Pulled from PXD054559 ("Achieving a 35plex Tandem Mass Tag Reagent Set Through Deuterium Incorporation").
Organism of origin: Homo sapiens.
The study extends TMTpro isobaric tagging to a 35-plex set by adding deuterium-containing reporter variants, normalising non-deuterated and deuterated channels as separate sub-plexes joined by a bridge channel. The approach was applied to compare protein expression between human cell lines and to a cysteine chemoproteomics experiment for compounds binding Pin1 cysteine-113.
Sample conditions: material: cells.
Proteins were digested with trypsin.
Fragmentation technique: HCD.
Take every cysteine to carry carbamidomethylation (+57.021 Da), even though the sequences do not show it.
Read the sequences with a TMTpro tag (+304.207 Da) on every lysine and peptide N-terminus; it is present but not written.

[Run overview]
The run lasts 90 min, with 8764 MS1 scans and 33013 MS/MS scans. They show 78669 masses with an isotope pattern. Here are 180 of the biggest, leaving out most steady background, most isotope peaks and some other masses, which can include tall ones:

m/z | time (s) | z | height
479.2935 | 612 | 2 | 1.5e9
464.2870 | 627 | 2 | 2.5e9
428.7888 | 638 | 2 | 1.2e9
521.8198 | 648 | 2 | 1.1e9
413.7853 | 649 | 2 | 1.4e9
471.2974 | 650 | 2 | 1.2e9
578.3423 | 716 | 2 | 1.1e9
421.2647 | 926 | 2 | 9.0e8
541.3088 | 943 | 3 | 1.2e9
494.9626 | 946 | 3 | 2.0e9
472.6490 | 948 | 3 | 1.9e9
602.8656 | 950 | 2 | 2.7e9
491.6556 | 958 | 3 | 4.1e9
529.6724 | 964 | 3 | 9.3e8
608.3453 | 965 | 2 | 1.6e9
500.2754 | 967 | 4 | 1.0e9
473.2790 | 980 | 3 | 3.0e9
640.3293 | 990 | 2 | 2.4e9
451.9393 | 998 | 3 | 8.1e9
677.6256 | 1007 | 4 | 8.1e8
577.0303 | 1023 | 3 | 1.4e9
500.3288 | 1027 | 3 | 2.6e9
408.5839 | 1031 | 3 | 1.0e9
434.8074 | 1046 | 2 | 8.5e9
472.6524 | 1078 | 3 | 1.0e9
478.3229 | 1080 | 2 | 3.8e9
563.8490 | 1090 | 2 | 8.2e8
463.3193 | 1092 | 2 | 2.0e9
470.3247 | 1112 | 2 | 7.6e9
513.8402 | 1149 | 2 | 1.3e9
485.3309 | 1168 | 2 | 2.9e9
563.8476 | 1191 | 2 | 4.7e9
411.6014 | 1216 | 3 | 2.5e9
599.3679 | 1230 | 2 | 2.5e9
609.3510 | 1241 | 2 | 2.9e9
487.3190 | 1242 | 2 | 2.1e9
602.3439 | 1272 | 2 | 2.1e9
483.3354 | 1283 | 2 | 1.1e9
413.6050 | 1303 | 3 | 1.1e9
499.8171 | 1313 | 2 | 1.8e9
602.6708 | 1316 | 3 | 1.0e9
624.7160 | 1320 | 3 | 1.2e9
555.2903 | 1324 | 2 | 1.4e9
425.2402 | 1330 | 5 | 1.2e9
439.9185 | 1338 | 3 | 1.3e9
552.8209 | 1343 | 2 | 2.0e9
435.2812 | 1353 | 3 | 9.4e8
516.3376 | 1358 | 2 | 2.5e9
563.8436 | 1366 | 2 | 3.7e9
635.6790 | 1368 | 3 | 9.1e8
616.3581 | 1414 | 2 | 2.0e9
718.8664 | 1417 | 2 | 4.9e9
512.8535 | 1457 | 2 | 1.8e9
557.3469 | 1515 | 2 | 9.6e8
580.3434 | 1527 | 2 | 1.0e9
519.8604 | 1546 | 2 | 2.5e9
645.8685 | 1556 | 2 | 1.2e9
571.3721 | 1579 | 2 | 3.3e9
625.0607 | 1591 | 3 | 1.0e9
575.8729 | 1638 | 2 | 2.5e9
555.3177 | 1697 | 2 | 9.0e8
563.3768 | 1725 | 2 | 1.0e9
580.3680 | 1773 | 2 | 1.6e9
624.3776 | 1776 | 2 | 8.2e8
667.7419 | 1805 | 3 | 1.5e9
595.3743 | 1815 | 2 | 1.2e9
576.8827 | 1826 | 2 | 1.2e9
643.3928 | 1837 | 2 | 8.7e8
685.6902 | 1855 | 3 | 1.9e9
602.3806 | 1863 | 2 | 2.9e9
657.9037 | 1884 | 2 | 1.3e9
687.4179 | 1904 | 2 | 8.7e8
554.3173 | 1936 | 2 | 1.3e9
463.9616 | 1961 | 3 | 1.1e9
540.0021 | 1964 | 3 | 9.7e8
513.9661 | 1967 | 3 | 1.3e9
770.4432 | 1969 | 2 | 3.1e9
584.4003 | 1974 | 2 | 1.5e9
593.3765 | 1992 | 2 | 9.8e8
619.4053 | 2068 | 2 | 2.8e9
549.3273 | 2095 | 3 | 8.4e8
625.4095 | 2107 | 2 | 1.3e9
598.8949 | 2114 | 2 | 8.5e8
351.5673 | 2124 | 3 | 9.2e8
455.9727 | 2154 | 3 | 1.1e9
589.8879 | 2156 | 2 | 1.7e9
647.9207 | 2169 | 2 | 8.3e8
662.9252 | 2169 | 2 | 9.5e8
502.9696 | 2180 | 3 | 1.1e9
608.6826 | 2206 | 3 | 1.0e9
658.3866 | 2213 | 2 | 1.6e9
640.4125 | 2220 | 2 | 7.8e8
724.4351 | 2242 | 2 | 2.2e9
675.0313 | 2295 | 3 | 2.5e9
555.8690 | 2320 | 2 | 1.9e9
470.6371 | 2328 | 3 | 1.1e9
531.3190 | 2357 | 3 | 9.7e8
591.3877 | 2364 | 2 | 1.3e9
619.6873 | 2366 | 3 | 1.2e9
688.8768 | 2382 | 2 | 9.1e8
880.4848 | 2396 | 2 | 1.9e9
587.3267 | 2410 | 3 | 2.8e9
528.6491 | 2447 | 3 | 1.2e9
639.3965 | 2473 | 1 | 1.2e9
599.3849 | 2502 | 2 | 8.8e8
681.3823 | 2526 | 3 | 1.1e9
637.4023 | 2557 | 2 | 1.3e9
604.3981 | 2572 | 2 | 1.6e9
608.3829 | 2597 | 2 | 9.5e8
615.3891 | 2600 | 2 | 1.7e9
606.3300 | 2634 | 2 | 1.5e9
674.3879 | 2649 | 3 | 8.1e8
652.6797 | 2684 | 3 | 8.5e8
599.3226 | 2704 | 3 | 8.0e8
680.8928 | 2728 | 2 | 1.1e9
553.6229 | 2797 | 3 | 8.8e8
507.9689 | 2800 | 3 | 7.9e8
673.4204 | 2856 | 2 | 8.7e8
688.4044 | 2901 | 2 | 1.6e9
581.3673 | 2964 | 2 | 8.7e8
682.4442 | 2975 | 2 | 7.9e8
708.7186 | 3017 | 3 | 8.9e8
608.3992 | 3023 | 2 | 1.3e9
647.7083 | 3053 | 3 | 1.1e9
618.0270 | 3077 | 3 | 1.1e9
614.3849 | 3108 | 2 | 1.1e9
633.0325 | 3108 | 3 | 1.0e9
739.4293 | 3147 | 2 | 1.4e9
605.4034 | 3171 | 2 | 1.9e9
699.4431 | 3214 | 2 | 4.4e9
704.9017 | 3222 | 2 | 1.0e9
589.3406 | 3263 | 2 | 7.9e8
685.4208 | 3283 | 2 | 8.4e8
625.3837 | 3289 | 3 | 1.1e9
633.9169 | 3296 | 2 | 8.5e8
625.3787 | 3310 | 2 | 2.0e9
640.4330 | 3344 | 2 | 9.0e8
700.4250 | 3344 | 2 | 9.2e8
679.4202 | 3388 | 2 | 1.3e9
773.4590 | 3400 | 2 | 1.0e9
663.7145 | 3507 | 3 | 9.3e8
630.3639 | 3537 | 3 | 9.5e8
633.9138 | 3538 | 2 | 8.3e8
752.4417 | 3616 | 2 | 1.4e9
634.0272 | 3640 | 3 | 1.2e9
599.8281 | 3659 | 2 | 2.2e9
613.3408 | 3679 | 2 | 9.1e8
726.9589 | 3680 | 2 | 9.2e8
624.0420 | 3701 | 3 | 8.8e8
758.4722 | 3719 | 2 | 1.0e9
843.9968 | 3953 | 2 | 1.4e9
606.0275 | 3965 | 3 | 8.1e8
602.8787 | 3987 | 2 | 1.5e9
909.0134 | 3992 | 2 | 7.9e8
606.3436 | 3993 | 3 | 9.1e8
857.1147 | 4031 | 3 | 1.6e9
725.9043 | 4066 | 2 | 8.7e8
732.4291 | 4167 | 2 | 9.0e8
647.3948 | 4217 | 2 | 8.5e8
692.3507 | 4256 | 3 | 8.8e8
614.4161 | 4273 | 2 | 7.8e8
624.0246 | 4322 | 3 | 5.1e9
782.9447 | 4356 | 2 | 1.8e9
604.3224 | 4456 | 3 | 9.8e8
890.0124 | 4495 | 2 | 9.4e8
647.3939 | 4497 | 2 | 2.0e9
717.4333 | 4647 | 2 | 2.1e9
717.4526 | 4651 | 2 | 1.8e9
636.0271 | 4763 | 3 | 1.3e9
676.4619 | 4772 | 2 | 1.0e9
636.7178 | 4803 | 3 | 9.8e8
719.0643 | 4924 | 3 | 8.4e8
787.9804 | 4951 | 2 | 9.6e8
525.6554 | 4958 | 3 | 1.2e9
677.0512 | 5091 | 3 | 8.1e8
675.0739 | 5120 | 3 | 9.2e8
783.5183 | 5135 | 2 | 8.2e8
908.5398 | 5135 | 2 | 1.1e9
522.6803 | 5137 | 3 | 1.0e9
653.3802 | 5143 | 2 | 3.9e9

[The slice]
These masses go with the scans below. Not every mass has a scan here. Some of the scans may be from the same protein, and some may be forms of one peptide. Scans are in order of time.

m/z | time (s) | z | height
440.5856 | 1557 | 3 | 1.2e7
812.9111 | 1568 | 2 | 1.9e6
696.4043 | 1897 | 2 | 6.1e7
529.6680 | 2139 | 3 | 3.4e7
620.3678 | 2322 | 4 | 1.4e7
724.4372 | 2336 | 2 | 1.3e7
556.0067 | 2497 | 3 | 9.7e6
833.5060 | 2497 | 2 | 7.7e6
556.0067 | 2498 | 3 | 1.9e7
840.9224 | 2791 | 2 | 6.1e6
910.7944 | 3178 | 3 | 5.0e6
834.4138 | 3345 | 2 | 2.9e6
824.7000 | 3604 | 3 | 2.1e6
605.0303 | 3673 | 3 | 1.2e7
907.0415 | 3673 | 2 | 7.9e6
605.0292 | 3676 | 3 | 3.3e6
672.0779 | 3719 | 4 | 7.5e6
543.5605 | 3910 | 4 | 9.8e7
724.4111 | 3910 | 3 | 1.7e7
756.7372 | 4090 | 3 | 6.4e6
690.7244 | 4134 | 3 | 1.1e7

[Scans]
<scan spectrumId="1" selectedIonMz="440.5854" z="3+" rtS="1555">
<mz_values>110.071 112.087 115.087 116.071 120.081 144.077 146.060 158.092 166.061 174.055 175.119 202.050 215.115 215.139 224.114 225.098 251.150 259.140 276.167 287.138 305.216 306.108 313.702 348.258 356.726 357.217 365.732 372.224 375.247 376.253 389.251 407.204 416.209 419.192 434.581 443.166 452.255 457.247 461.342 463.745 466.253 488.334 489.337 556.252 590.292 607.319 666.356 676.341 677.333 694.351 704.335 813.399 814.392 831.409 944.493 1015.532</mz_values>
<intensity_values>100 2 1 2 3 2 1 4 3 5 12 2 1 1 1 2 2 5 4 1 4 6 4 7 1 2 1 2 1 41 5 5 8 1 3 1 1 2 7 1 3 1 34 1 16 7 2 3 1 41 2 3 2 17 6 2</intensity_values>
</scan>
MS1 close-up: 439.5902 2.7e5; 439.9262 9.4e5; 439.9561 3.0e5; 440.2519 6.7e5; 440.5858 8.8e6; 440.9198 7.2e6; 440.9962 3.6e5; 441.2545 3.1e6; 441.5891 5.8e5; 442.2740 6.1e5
Suggested sequence: AIHSW[+31.9898]LTR
Confidence: high, 90%
Assigned peaks: {"110.07": "imm(H)", "112.09": "imm(R-NH3)", "158.09": "y1-NH3", "175.12": "y1", "215.14": "int(LT)", "225.10": "int(HS)", "251.15": "int(IH)", "259.14": "y2-NH3", "276.17": "y2", "305.22": "cleaved tag", "306.11": "int(SW[+31.9898])", "313.70": "b3(2+)", "348.26": "a1", "357.22": "b4(2+)", "372.22": "y3-NH3", "376.25": "b1", "389.25": "y3", "407.20": "y6-H2O(2+)", "416.21": "y6(2+)", "419.19": "int(SW[+31.9898]L)", "434.58": "parent-H2O(3+)", "443.17": "int(HSW[+31.9898])", "457.25": "b5-H2O(2+)", "461.34": "a2", "463.75": "y7-H2O(2+)", "466.25": "b5(2+)", "489.34": "b2", "556.25": "int(IHSW[+31.9898])", "590.29": "y4-NH3", "607.32": "y4", "676.34": "y5-H2O", "677.33": "y5-NH3", "694.35": "y5", "813.40": "y6-H2O", "814.39": "y6-NH3", "831.41": "y6", "944.49": "y7"}

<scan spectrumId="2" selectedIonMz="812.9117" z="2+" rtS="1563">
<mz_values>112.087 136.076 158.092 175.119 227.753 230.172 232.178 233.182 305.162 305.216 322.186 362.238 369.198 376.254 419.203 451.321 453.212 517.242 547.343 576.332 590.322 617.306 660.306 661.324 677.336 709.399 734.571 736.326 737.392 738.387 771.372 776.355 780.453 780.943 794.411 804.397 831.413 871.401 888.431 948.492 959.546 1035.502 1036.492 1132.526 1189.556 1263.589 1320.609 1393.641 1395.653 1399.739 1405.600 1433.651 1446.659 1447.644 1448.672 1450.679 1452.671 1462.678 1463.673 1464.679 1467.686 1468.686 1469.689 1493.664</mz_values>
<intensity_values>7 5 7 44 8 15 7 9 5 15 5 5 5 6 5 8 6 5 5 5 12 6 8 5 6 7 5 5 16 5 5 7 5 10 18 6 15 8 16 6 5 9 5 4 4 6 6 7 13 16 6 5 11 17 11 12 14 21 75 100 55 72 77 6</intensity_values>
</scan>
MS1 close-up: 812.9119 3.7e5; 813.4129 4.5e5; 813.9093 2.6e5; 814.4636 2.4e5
Suggested sequence: GGGNFGPGPGSNFR
Confidence: very high, 99%
Assigned peaks: {"112.09": "imm(R-NH3)", "158.09": "y1-NH3", "175.12": "y1", "305.16": "y2-NH3", "305.22": "cleaved tag", "322.19": "y2", "362.24": "b1", "419.20": "y3-NH3", "590.32": "b4", "660.31": "y6-NH3", "677.34": "y6", "709.40": "a5", "737.39": "b5", "794.41": "b6", "804.40": "parent-NH3(2+)", "831.41": "y8", "871.40": "y9-NH3", "888.43": "y9", "948.49": "b8", "1035.50": "y10", "1132.53": "y11-NH3", "1263.59": "y13"}

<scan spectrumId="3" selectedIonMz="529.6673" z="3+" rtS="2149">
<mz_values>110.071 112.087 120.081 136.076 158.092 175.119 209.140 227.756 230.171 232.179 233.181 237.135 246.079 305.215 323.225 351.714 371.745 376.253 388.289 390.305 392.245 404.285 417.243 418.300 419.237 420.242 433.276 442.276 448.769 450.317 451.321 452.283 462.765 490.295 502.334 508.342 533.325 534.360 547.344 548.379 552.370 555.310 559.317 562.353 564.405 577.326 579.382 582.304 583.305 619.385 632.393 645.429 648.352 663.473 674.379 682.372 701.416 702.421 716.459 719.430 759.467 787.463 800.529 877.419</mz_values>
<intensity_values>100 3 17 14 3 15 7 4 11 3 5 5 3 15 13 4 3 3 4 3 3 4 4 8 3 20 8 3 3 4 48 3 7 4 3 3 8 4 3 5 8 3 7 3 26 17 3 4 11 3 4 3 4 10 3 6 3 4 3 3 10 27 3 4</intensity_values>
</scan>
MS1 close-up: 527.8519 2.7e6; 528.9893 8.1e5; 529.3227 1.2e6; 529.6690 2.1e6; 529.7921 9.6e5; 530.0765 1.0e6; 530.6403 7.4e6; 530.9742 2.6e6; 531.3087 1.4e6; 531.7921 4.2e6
Suggested sequence: QGSPIHVLK
Confidence: very high, 99%
Assigned peaks: {"110.07": "imm(H)", "209.14": "int(HV-CO)", "237.14": "int(HV)", "305.22": "cleaved tag", "433.28": "b1", "451.32": "y1", "462.77": "b6(2+)", "490.30": "b2", "559.32": "b3-H2O", "564.41": "y2", "577.33": "b3", "663.47": "y3", "674.38": "b4", "759.47": "a5", "787.46": "b5", "800.53": "y4"}

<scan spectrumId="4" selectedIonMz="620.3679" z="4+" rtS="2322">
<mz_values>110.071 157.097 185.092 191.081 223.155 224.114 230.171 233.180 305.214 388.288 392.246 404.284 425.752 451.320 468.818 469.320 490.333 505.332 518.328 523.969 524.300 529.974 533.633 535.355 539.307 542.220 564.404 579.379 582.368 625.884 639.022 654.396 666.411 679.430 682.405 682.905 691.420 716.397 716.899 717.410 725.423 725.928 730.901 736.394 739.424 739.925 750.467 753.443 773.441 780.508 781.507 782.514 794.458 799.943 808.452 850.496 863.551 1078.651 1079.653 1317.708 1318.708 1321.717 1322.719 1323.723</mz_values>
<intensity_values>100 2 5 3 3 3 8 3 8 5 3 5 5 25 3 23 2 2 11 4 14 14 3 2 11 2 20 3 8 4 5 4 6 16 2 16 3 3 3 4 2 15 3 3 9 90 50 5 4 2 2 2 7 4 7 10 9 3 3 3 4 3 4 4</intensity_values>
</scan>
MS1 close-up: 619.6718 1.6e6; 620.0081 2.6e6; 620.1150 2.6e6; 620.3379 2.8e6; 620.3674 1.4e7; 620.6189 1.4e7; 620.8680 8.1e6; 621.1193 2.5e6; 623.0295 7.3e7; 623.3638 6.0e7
Suggested sequence: SLKPESGGNHIADLK
Confidence: very high, 99%
Assigned peaks: {"110.07": "imm(H)", "305.21": "cleaved tag", "392.25": "b1", "451.32": "y1", "469.32": "b3(2+)", "505.33": "b2", "539.31": "b10(3+)", "542.22": "int(PESGGN)", "564.40": "y2", "582.37": "b5(2+)", "625.88": "b6(2+)", "639.02": "b13(3+)", "654.40": "b7(2+)", "679.43": "y3", "682.91": "b8(2+)", "739.93": "b9(2+)", "750.47": "y4", "799.94": "b10-NH3(2+)", "808.45": "b10(2+)", "863.55": "y5"}

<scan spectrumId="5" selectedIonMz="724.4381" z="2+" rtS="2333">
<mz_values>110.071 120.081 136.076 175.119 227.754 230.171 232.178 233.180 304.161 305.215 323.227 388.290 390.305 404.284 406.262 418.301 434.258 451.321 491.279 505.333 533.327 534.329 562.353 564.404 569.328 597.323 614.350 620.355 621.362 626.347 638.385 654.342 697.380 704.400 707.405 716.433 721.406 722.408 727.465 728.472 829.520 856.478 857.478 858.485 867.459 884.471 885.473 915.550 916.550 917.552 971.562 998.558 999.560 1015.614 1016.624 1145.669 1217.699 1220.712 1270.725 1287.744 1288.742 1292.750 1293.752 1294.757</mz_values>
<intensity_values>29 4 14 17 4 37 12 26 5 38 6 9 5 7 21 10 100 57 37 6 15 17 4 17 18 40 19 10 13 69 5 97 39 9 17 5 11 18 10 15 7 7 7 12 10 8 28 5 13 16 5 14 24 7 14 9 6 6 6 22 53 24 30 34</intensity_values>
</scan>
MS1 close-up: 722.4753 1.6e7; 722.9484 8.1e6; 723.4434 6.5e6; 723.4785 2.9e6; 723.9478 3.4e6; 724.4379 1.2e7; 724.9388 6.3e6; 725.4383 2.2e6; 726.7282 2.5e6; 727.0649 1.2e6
Suggested sequence: EVSTYIK
Confidence: very high, 98%
Assigned peaks: {"136.08": "imm(Y)", "305.22": "cleaved tag", "406.26": "a1", "434.26": "b1", "451.32": "y1", "505.33": "a2", "533.33": "b2", "564.40": "y2", "620.36": "b3", "721.41": "b4", "727.47": "y3", "856.48": "a5", "857.48": "a5 M+1", "884.47": "b5", "915.55": "y5"}

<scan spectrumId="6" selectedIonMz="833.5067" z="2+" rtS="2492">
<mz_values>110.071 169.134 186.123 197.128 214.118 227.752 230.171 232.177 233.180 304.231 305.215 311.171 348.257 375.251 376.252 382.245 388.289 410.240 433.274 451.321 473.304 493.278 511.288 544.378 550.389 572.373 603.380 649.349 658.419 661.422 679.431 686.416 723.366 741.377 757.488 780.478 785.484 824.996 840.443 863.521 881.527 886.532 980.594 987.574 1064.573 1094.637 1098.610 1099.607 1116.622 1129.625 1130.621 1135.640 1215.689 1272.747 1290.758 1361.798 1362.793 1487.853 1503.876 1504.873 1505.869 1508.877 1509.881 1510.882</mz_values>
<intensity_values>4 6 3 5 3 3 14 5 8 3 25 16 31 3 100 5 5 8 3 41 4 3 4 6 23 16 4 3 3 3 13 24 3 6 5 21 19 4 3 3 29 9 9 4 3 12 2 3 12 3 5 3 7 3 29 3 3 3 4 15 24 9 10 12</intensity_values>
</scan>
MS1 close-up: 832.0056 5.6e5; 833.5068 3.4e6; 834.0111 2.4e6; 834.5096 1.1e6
Suggested sequence: APVNVTTEVK
Confidence: very high, 99%
Assigned peaks: {"169.13": "int(PV-CO)", "186.12": "int(VN-CO)", "197.13": "int(PV)", "214.12": "int(VN)", "305.22": "cleaved tag", "311.17": "int(PVN)", "348.26": "a1", "376.25": "b1", "410.24": "int(PVNV)", "451.32": "y1", "473.30": "b2", "511.29": "int(PVNVT)", "544.38": "a3", "550.39": "y2", "572.37": "b3", "658.42": "a4", "661.42": "y3-H2O", "679.43": "y3", "686.42": "b4", "757.49": "a5", "780.48": "y4", "785.48": "b5", "825.00": "parent-NH3(2+)", "863.52": "y5-H2O", "881.53": "y5", "886.53": "b6", "980.59": "y6", "987.57": "b7", "1094.64": "y7", "1098.61": "b8-H2O", "1099.61": "b8-H2O M+1", "1116.62": "b8", "1215.69": "b9", "1272.75": "y9-H2O", "1290.76": "y9"}

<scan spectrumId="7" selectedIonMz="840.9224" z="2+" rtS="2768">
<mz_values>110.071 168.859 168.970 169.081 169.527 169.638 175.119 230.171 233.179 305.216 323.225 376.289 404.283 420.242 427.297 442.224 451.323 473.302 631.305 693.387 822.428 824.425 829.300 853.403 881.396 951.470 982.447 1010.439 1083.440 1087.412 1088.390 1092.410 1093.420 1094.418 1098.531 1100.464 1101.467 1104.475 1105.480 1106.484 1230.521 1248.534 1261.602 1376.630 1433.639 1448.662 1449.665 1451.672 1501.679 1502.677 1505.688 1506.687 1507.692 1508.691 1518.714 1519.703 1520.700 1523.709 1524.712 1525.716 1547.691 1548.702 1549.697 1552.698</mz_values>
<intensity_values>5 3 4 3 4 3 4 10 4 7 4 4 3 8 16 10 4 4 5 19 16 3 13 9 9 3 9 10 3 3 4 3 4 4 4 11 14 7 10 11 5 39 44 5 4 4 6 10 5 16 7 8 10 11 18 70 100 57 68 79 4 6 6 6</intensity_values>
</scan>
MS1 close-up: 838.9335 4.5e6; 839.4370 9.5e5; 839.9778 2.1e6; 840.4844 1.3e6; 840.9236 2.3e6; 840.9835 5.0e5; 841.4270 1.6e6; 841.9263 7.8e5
Suggested sequence: DYFEEYGK and a sodium ion in place of a proton (+21.982 Da), position not fixed by the fragments
Confidence: low, 40%
Assigned peaks: {"305.22": "cleaved tag", "420.24": "b1", "451.32": "y1", "631.31": "y7(2+)", "822.43": "y4", "951.47": "y5", "982.45": "a5", "1010.44": "b5", "1098.53": "y6", "1230.52": "b7", "1261.60": "y7"}

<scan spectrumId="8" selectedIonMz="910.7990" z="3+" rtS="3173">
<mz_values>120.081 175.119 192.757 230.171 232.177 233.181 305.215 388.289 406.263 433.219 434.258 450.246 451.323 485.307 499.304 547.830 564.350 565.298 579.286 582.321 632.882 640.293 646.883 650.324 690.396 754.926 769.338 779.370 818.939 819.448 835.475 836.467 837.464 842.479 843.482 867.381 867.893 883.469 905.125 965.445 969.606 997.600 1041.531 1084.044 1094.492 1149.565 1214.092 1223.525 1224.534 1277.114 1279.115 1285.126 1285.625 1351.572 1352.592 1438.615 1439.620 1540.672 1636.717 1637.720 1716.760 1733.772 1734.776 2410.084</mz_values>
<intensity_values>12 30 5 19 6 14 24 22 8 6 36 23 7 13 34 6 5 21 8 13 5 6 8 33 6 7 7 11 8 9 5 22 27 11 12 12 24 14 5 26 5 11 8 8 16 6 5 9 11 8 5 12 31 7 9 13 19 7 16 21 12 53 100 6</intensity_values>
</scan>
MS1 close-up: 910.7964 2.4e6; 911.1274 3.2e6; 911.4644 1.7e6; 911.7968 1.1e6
Suggested sequence: EMKPPTSQEEWEAEFQR
Confidence: very high, 99%
Assigned peaks: {"120.08": "imm(F)", "175.12": "y1", "305.22": "cleaved tag", "406.26": "a1", "433.22": "y3-NH3", "434.26": "b1", "450.25": "y3", "499.30": "b3(2+)", "547.83": "b4(2+)", "564.35": "int(MK)", "565.30": "b2", "579.29": "y4", "640.29": "int(PPTSQE)", "646.88": "b6(2+)", "650.32": "y5", "690.40": "b7(2+)", "779.37": "y6", "818.94": "b9(2+)", "819.45": "b9(2+) M+1", "867.38": "y14(2+)", "883.47": "b10(2+)", "905.13": "parent-NH3(3+)", "965.45": "y7", "969.61": "a3", "997.60": "b3", "1094.49": "y8", "1223.53": "y9", "1224.53": "y9 M+1", "1438.62": "y11", "1439.62": "y11 M+1", "1636.72": "y13", "1637.72": "y13 M+1", "1716.76": "y14-NH3", "1733.77": "y14", "1734.78": "y14 M+1"}

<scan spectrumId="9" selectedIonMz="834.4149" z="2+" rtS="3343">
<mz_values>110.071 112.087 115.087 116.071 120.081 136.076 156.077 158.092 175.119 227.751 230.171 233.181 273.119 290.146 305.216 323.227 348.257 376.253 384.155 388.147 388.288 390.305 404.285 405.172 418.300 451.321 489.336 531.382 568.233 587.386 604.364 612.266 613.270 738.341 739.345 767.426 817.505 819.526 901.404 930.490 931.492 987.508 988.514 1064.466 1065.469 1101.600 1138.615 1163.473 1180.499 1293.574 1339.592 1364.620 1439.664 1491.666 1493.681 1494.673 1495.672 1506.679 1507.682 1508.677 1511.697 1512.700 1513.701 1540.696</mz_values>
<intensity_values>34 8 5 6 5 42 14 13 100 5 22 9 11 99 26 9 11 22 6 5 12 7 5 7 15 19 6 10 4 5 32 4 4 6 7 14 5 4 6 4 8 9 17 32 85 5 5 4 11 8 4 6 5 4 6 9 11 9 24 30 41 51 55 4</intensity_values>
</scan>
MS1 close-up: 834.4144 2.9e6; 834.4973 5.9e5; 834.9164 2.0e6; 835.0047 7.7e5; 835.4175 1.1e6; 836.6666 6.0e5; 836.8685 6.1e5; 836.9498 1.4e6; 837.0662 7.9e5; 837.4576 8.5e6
Suggested sequence: ALDYYGLYDDR
Confidence: very high, 99%
Assigned peaks: {"112.09": "imm(R-NH3)", "136.08": "imm(Y)", "158.09": "y1-NH3", "175.12": "y1", "273.12": "y2-NH3", "290.15": "y2", "305.22": "cleaved tag", "348.26": "a1", "376.25": "b1", "384.16": "int(YYG)", "388.15": "y3-NH3", "405.17": "y3", "489.34": "b2", "568.23": "y4", "604.36": "b3", "738.34": "y6", "767.43": "b4", "901.40": "y7", "930.49": "b5", "987.51": "b6", "1064.47": "y8"}

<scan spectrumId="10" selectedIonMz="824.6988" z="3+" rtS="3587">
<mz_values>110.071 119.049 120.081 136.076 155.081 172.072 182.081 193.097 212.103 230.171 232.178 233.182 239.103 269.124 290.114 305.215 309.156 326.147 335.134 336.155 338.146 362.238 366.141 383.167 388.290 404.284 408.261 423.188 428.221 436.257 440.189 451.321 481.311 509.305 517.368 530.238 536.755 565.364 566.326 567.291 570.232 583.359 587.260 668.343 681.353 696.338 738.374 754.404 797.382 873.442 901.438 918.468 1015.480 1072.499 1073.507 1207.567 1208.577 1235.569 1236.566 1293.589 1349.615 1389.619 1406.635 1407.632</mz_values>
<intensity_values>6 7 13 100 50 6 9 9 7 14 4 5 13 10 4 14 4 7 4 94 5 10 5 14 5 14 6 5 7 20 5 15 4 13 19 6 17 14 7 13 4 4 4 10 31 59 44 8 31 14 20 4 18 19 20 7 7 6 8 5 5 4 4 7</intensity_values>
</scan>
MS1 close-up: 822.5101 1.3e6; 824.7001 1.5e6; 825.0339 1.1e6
Suggested sequence: GFGDGYNGYGGGPGGGNFGGSPGY
Confidence: very high, 99%
Assigned peaks: {"120.08": "imm(F)", "136.08": "imm(Y)", "155.08": "int(GP)", "172.07": "int(NG)", "182.08": "y1", "212.10": "int(GGP)", "239.10": "y2", "269.12": "int(GGGP)", "305.22": "cleaved tag", "335.13": "int(GYN)", "336.16": "y3", "362.24": "b1", "383.17": "int(PGGGN)", "423.19": "y4", "481.31": "a2", "509.31": "b2", "530.24": "int(PGGGNF)", "566.33": "b3", "681.35": "b4", "738.37": "b5", "873.44": "a6", "901.44": "b6", "1015.48": "b7", "1072.50": "b8", "1073.51": "b8 M+1", "1207.57": "a9", "1208.58": "a9 M+1", "1235.57": "b9", "1236.57": "b9 M+1", "1349.62": "b11", "1406.64": "b12"}

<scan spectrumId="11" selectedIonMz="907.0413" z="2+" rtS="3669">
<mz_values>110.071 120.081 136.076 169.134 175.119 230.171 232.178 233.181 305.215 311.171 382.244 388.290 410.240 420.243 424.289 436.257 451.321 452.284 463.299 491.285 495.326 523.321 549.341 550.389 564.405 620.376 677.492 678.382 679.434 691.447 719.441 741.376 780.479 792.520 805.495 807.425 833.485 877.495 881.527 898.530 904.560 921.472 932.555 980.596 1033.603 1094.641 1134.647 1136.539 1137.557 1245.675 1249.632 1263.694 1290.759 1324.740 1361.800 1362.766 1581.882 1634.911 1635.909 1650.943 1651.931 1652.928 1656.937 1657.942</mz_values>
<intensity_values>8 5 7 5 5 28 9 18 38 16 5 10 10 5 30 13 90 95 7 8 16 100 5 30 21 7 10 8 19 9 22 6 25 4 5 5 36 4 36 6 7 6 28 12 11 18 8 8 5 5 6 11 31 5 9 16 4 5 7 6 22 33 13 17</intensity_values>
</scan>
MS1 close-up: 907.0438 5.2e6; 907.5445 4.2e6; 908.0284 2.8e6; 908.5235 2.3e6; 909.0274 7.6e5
Relative to scan 6, this peptide measures about 147.07 Da heavier. The peaks in common include scan 6's y1, y2, y3, y4, y5, y6, y7 and y9. Shifted by that mass: that scan's b1 to 523.32 (b2 here), b2 to 620.38 (b3 here), b3 to 719.44 (b4 here), b4 to 833.49 (b5 here), b5 to 932.56 (b6 here).
Suggested sequence: FAPVNVTTEVK
Confidence: very high, 99%
Assigned peaks: {"120.08": "imm(F)", "305.22": "cleaved tag", "311.17": "int(PVN)", "410.24": "int(PVNV)", "424.29": "a1", "451.32": "y1", "452.28": "b1", "495.33": "a2", "523.32": "b2", "550.39": "y2", "620.38": "b3", "679.43": "y3", "691.45": "a4", "719.44": "b4", "780.48": "y4", "805.50": "a5", "833.49": "b5", "881.53": "y5", "898.53": "parent-NH3(2+)", "904.56": "a6", "932.56": "b6", "980.60": "y6", "1033.60": "b7", "1094.64": "y7", "1134.65": "b8", "1245.68": "b9-H2O", "1263.69": "b9", "1290.76": "y9", "1361.80": "y10", "1362.77": "b10"}

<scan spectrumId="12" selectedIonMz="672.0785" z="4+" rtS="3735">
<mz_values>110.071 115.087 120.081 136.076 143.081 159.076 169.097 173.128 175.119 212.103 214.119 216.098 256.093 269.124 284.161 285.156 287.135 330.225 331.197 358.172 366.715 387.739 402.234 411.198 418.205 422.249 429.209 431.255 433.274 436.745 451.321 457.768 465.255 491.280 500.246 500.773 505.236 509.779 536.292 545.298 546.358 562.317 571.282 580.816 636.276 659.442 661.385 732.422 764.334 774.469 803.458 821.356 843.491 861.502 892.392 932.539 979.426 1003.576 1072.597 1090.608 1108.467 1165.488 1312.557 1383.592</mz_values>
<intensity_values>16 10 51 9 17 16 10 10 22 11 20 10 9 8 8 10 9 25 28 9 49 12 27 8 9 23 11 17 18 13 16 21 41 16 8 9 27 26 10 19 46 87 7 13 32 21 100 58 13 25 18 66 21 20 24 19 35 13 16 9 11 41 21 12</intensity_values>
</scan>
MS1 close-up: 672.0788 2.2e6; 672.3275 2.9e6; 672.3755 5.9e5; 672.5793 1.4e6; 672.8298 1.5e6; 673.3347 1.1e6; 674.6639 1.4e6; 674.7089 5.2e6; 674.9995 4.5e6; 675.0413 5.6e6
Suggested sequence: GEAVAASGAAAAAAFGESAGQMSNER
Confidence: very high, 99%
Assigned peaks: {"115.09": "int(AA-CO)", "120.08": "imm(F)", "143.08": "int(AA)", "159.08": "int(AS)", "175.12": "y1", "214.12": "int(AAA)", "216.10": "int(ASG)", "285.16": "int(AAAA)", "287.14": "y2-NH3", "418.21": "y3", "491.28": "b2", "505.24": "y4", "562.32": "b3", "636.28": "y5", "661.39": "b4", "732.42": "b5", "764.33": "y6", "803.46": "b6", "821.36": "y7", "892.39": "y8", "979.43": "y9", "1108.47": "y10", "1165.49": "y11", "1312.56": "y12", "1383.59": "y13"}

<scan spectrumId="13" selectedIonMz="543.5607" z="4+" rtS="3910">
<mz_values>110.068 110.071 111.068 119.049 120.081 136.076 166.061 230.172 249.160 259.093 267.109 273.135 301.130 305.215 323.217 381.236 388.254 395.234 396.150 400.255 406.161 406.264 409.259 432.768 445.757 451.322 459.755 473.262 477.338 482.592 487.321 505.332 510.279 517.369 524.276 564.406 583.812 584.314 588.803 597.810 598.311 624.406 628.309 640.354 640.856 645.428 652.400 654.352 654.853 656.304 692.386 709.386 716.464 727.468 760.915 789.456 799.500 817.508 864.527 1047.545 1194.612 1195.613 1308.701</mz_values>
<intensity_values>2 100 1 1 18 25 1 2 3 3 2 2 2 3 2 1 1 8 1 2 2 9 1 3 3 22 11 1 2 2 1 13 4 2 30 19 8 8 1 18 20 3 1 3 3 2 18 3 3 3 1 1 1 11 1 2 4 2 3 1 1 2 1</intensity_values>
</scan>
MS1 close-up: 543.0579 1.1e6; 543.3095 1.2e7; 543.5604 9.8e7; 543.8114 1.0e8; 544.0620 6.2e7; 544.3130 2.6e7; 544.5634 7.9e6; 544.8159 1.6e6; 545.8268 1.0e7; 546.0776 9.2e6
Suggested sequence: TVFHEEFIHYLK
Confidence: very high, 99%
Assigned peaks: {"110.07": "imm(H)", "120.08": "imm(F)", "136.08": "imm(Y)", "259.09": "int(EE)", "267.11": "int(HE)", "273.14": "int(HY-CO)", "301.13": "int(HY)", "305.22": "cleaved tag", "395.23": "b4(2+)", "396.15": "int(HEE)", "406.16": "int(EEF)", "406.26": "b1", "432.77": "y4(2+)", "451.32": "y1", "459.76": "b5(2+)", "477.34": "a2", "487.32": "b2-H2O", "505.33": "b2", "524.28": "b6(2+)", "564.41": "y2", "588.80": "b7-H2O(2+)", "597.81": "b7(2+)", "598.31": "b7(2+) M+1", "624.41": "a3", "652.40": "b3", "654.35": "b8(2+)", "654.85": "b8(2+) M+1", "727.47": "y3", "789.46": "b4", "864.53": "y4", "1047.55": "b6", "1194.61": "b7", "1195.61": "b7 M+1"}

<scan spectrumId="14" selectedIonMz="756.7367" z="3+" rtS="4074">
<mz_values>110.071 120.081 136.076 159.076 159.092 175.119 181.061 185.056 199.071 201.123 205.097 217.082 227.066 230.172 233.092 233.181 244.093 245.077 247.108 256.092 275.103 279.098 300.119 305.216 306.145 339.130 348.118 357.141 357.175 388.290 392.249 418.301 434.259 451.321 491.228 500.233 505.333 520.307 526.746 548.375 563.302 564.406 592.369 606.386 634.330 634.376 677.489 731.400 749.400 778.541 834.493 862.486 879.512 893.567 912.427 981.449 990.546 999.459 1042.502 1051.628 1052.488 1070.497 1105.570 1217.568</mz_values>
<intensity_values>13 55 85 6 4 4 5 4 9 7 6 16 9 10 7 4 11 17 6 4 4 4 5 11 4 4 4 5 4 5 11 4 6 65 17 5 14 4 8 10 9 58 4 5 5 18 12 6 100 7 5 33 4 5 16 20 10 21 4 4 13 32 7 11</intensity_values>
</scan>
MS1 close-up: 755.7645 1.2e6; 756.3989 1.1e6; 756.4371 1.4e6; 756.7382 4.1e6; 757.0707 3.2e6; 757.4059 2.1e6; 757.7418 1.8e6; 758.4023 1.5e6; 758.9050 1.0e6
Suggested sequence: EEADYSAFGTDTLIK
Confidence: very high, 99%
Assigned peaks: {"120.08": "imm(F)", "136.08": "imm(Y)", "159.08": "int(SA)", "199.07": "int(TD-H2O)", "205.10": "int(FG)", "217.08": "int(TD)", "279.10": "int(DY)", "305.22": "cleaved tag", "306.15": "int(SAF)", "434.26": "b1", "451.32": "y1", "563.30": "b2", "564.41": "y2", "634.33": "b3", "677.49": "y3", "778.54": "y4", "893.57": "y5", "912.43": "b5", "981.45": "b6-H2O", "999.46": "b6", "1042.50": "a7", "1051.63": "y7", "1052.49": "b7-H2O", "1070.50": "b7", "1217.57": "b8"}

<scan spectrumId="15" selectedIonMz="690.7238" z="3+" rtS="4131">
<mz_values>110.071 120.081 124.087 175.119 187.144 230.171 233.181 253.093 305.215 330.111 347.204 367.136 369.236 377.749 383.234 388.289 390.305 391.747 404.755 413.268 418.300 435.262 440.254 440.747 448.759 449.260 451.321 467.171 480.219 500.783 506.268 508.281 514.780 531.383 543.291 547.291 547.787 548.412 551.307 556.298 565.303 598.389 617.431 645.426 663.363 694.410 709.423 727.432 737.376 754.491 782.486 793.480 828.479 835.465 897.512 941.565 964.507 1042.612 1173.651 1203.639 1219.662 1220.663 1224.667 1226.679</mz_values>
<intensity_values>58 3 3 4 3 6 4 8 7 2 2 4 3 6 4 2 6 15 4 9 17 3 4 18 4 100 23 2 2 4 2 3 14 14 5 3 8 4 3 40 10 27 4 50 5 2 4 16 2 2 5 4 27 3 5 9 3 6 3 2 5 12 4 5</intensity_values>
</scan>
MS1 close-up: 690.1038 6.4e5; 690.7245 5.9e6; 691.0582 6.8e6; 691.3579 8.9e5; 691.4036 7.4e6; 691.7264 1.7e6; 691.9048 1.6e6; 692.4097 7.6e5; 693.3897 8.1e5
Suggested sequence: ILNHDMTLTEFK
Confidence: very high, 99%
Assigned peaks: {"110.07": "imm(H)", "120.08": "imm(F)", "253.09": "int(HD)", "305.22": "cleaved tag", "367.14": "int(NHD)", "383.23": "b4-NH3(2+)", "390.31": "a1", "391.75": "b4(2+)", "418.30": "b1", "440.25": "b5-H2O(2+)", "440.75": "b5-NH3(2+)", "449.26": "b5(2+)", "451.32": "y1", "480.22": "int(LNHD)", "506.27": "b6-NH3(2+)", "514.78": "b6(2+)", "531.38": "b2", "556.30": "b7-H2O(2+)", "565.30": "b7(2+)", "598.39": "y2", "617.43": "a3", "645.43": "b3", "663.36": "b9-H2O(2+)", "709.42": "y3-H2O", "727.43": "y3", "754.49": "a4", "782.49": "b4", "828.48": "y4", "897.51": "b5", "941.57": "y5", "1042.61": "y6", "1173.65": "y7", "1224.67": "b8-H2O"}

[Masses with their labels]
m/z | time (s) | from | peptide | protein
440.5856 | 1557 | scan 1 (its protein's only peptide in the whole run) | AIHSW[+31.9898]LTR | PSMB4 (rests on one peptide)
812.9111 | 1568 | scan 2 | GGGNFGPGPGSNFR | HNRNPA2B1
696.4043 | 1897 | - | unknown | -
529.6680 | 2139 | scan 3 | QGSPIHVLK | AAMP
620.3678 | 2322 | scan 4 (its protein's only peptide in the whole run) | SLKPESGGNHIADLK | JAK1 (rests on one peptide)
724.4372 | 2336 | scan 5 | EVSTYIK | EEF1A1 (or a close relative)
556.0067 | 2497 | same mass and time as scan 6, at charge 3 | APVNVTTEVK | EEF1A1 (or a close relative)
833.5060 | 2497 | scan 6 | APVNVTTEVK | EEF1A1 (or a close relative)
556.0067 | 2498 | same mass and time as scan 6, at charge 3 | APVNVTTEVK | EEF1A1 (or a close relative)
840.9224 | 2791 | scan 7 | DYFEEYGK, carrying a sodium ion in place of a proton (+21.982 Da) at an undetermined site (only a guess) | HNRNPA2B1, if the peptide is right
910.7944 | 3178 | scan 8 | EMKPPTSQEEWEAEFQR | COX15
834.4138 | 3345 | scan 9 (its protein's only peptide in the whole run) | ALDYYGLYDDR | RBM15B (rests on one peptide)
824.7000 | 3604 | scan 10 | GFGDGYNGYGGGPGGGNFGGSPGY | HNRNPA2B1
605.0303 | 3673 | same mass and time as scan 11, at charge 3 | FAPVNVTTEVK | EEF1A1 (or a close relative)
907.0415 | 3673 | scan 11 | FAPVNVTTEVK | EEF1A1 (or a close relative)
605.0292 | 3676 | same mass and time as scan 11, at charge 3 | FAPVNVTTEVK | EEF1A1 (or a close relative)
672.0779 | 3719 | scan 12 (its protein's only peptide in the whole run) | GEAVAASGAAAAAAFGESAGQMSNER | FAM177A1 (rests on one peptide)
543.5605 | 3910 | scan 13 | TVFHEEFIHYLK | NCAPG
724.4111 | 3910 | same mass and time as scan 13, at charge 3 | TVFHEEFIHYLK | NCAPG
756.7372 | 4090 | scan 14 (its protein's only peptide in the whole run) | EEADYSAFGTDTLIK | PARD6B (rests on one peptide)
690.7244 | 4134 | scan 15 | ILNHDMTLTEFK | COX15

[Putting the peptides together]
- Scans 2 and 10: 2 peptides of Heterogeneous nuclear ribonucleoproteins A2/B1 (HNRNPA2B1, P22626). These scans cover residues 215-228 and 239-262 of its 353 residues. Scan 7 may belong here too.
- Scans 5, 6 and 11: 3 peptides of Elongation factor 1-alpha 1 (EEF1A1, P68104). These scans cover residues 173-179 and 280-290 of its 462 residues. Each could also come from a close relative.
- Scans 8 and 15: 2 peptides of Heme A synthase COX15 (COX15, Q7KZN9). These scans cover residues 107-123 and 132-143 of its 410 residues.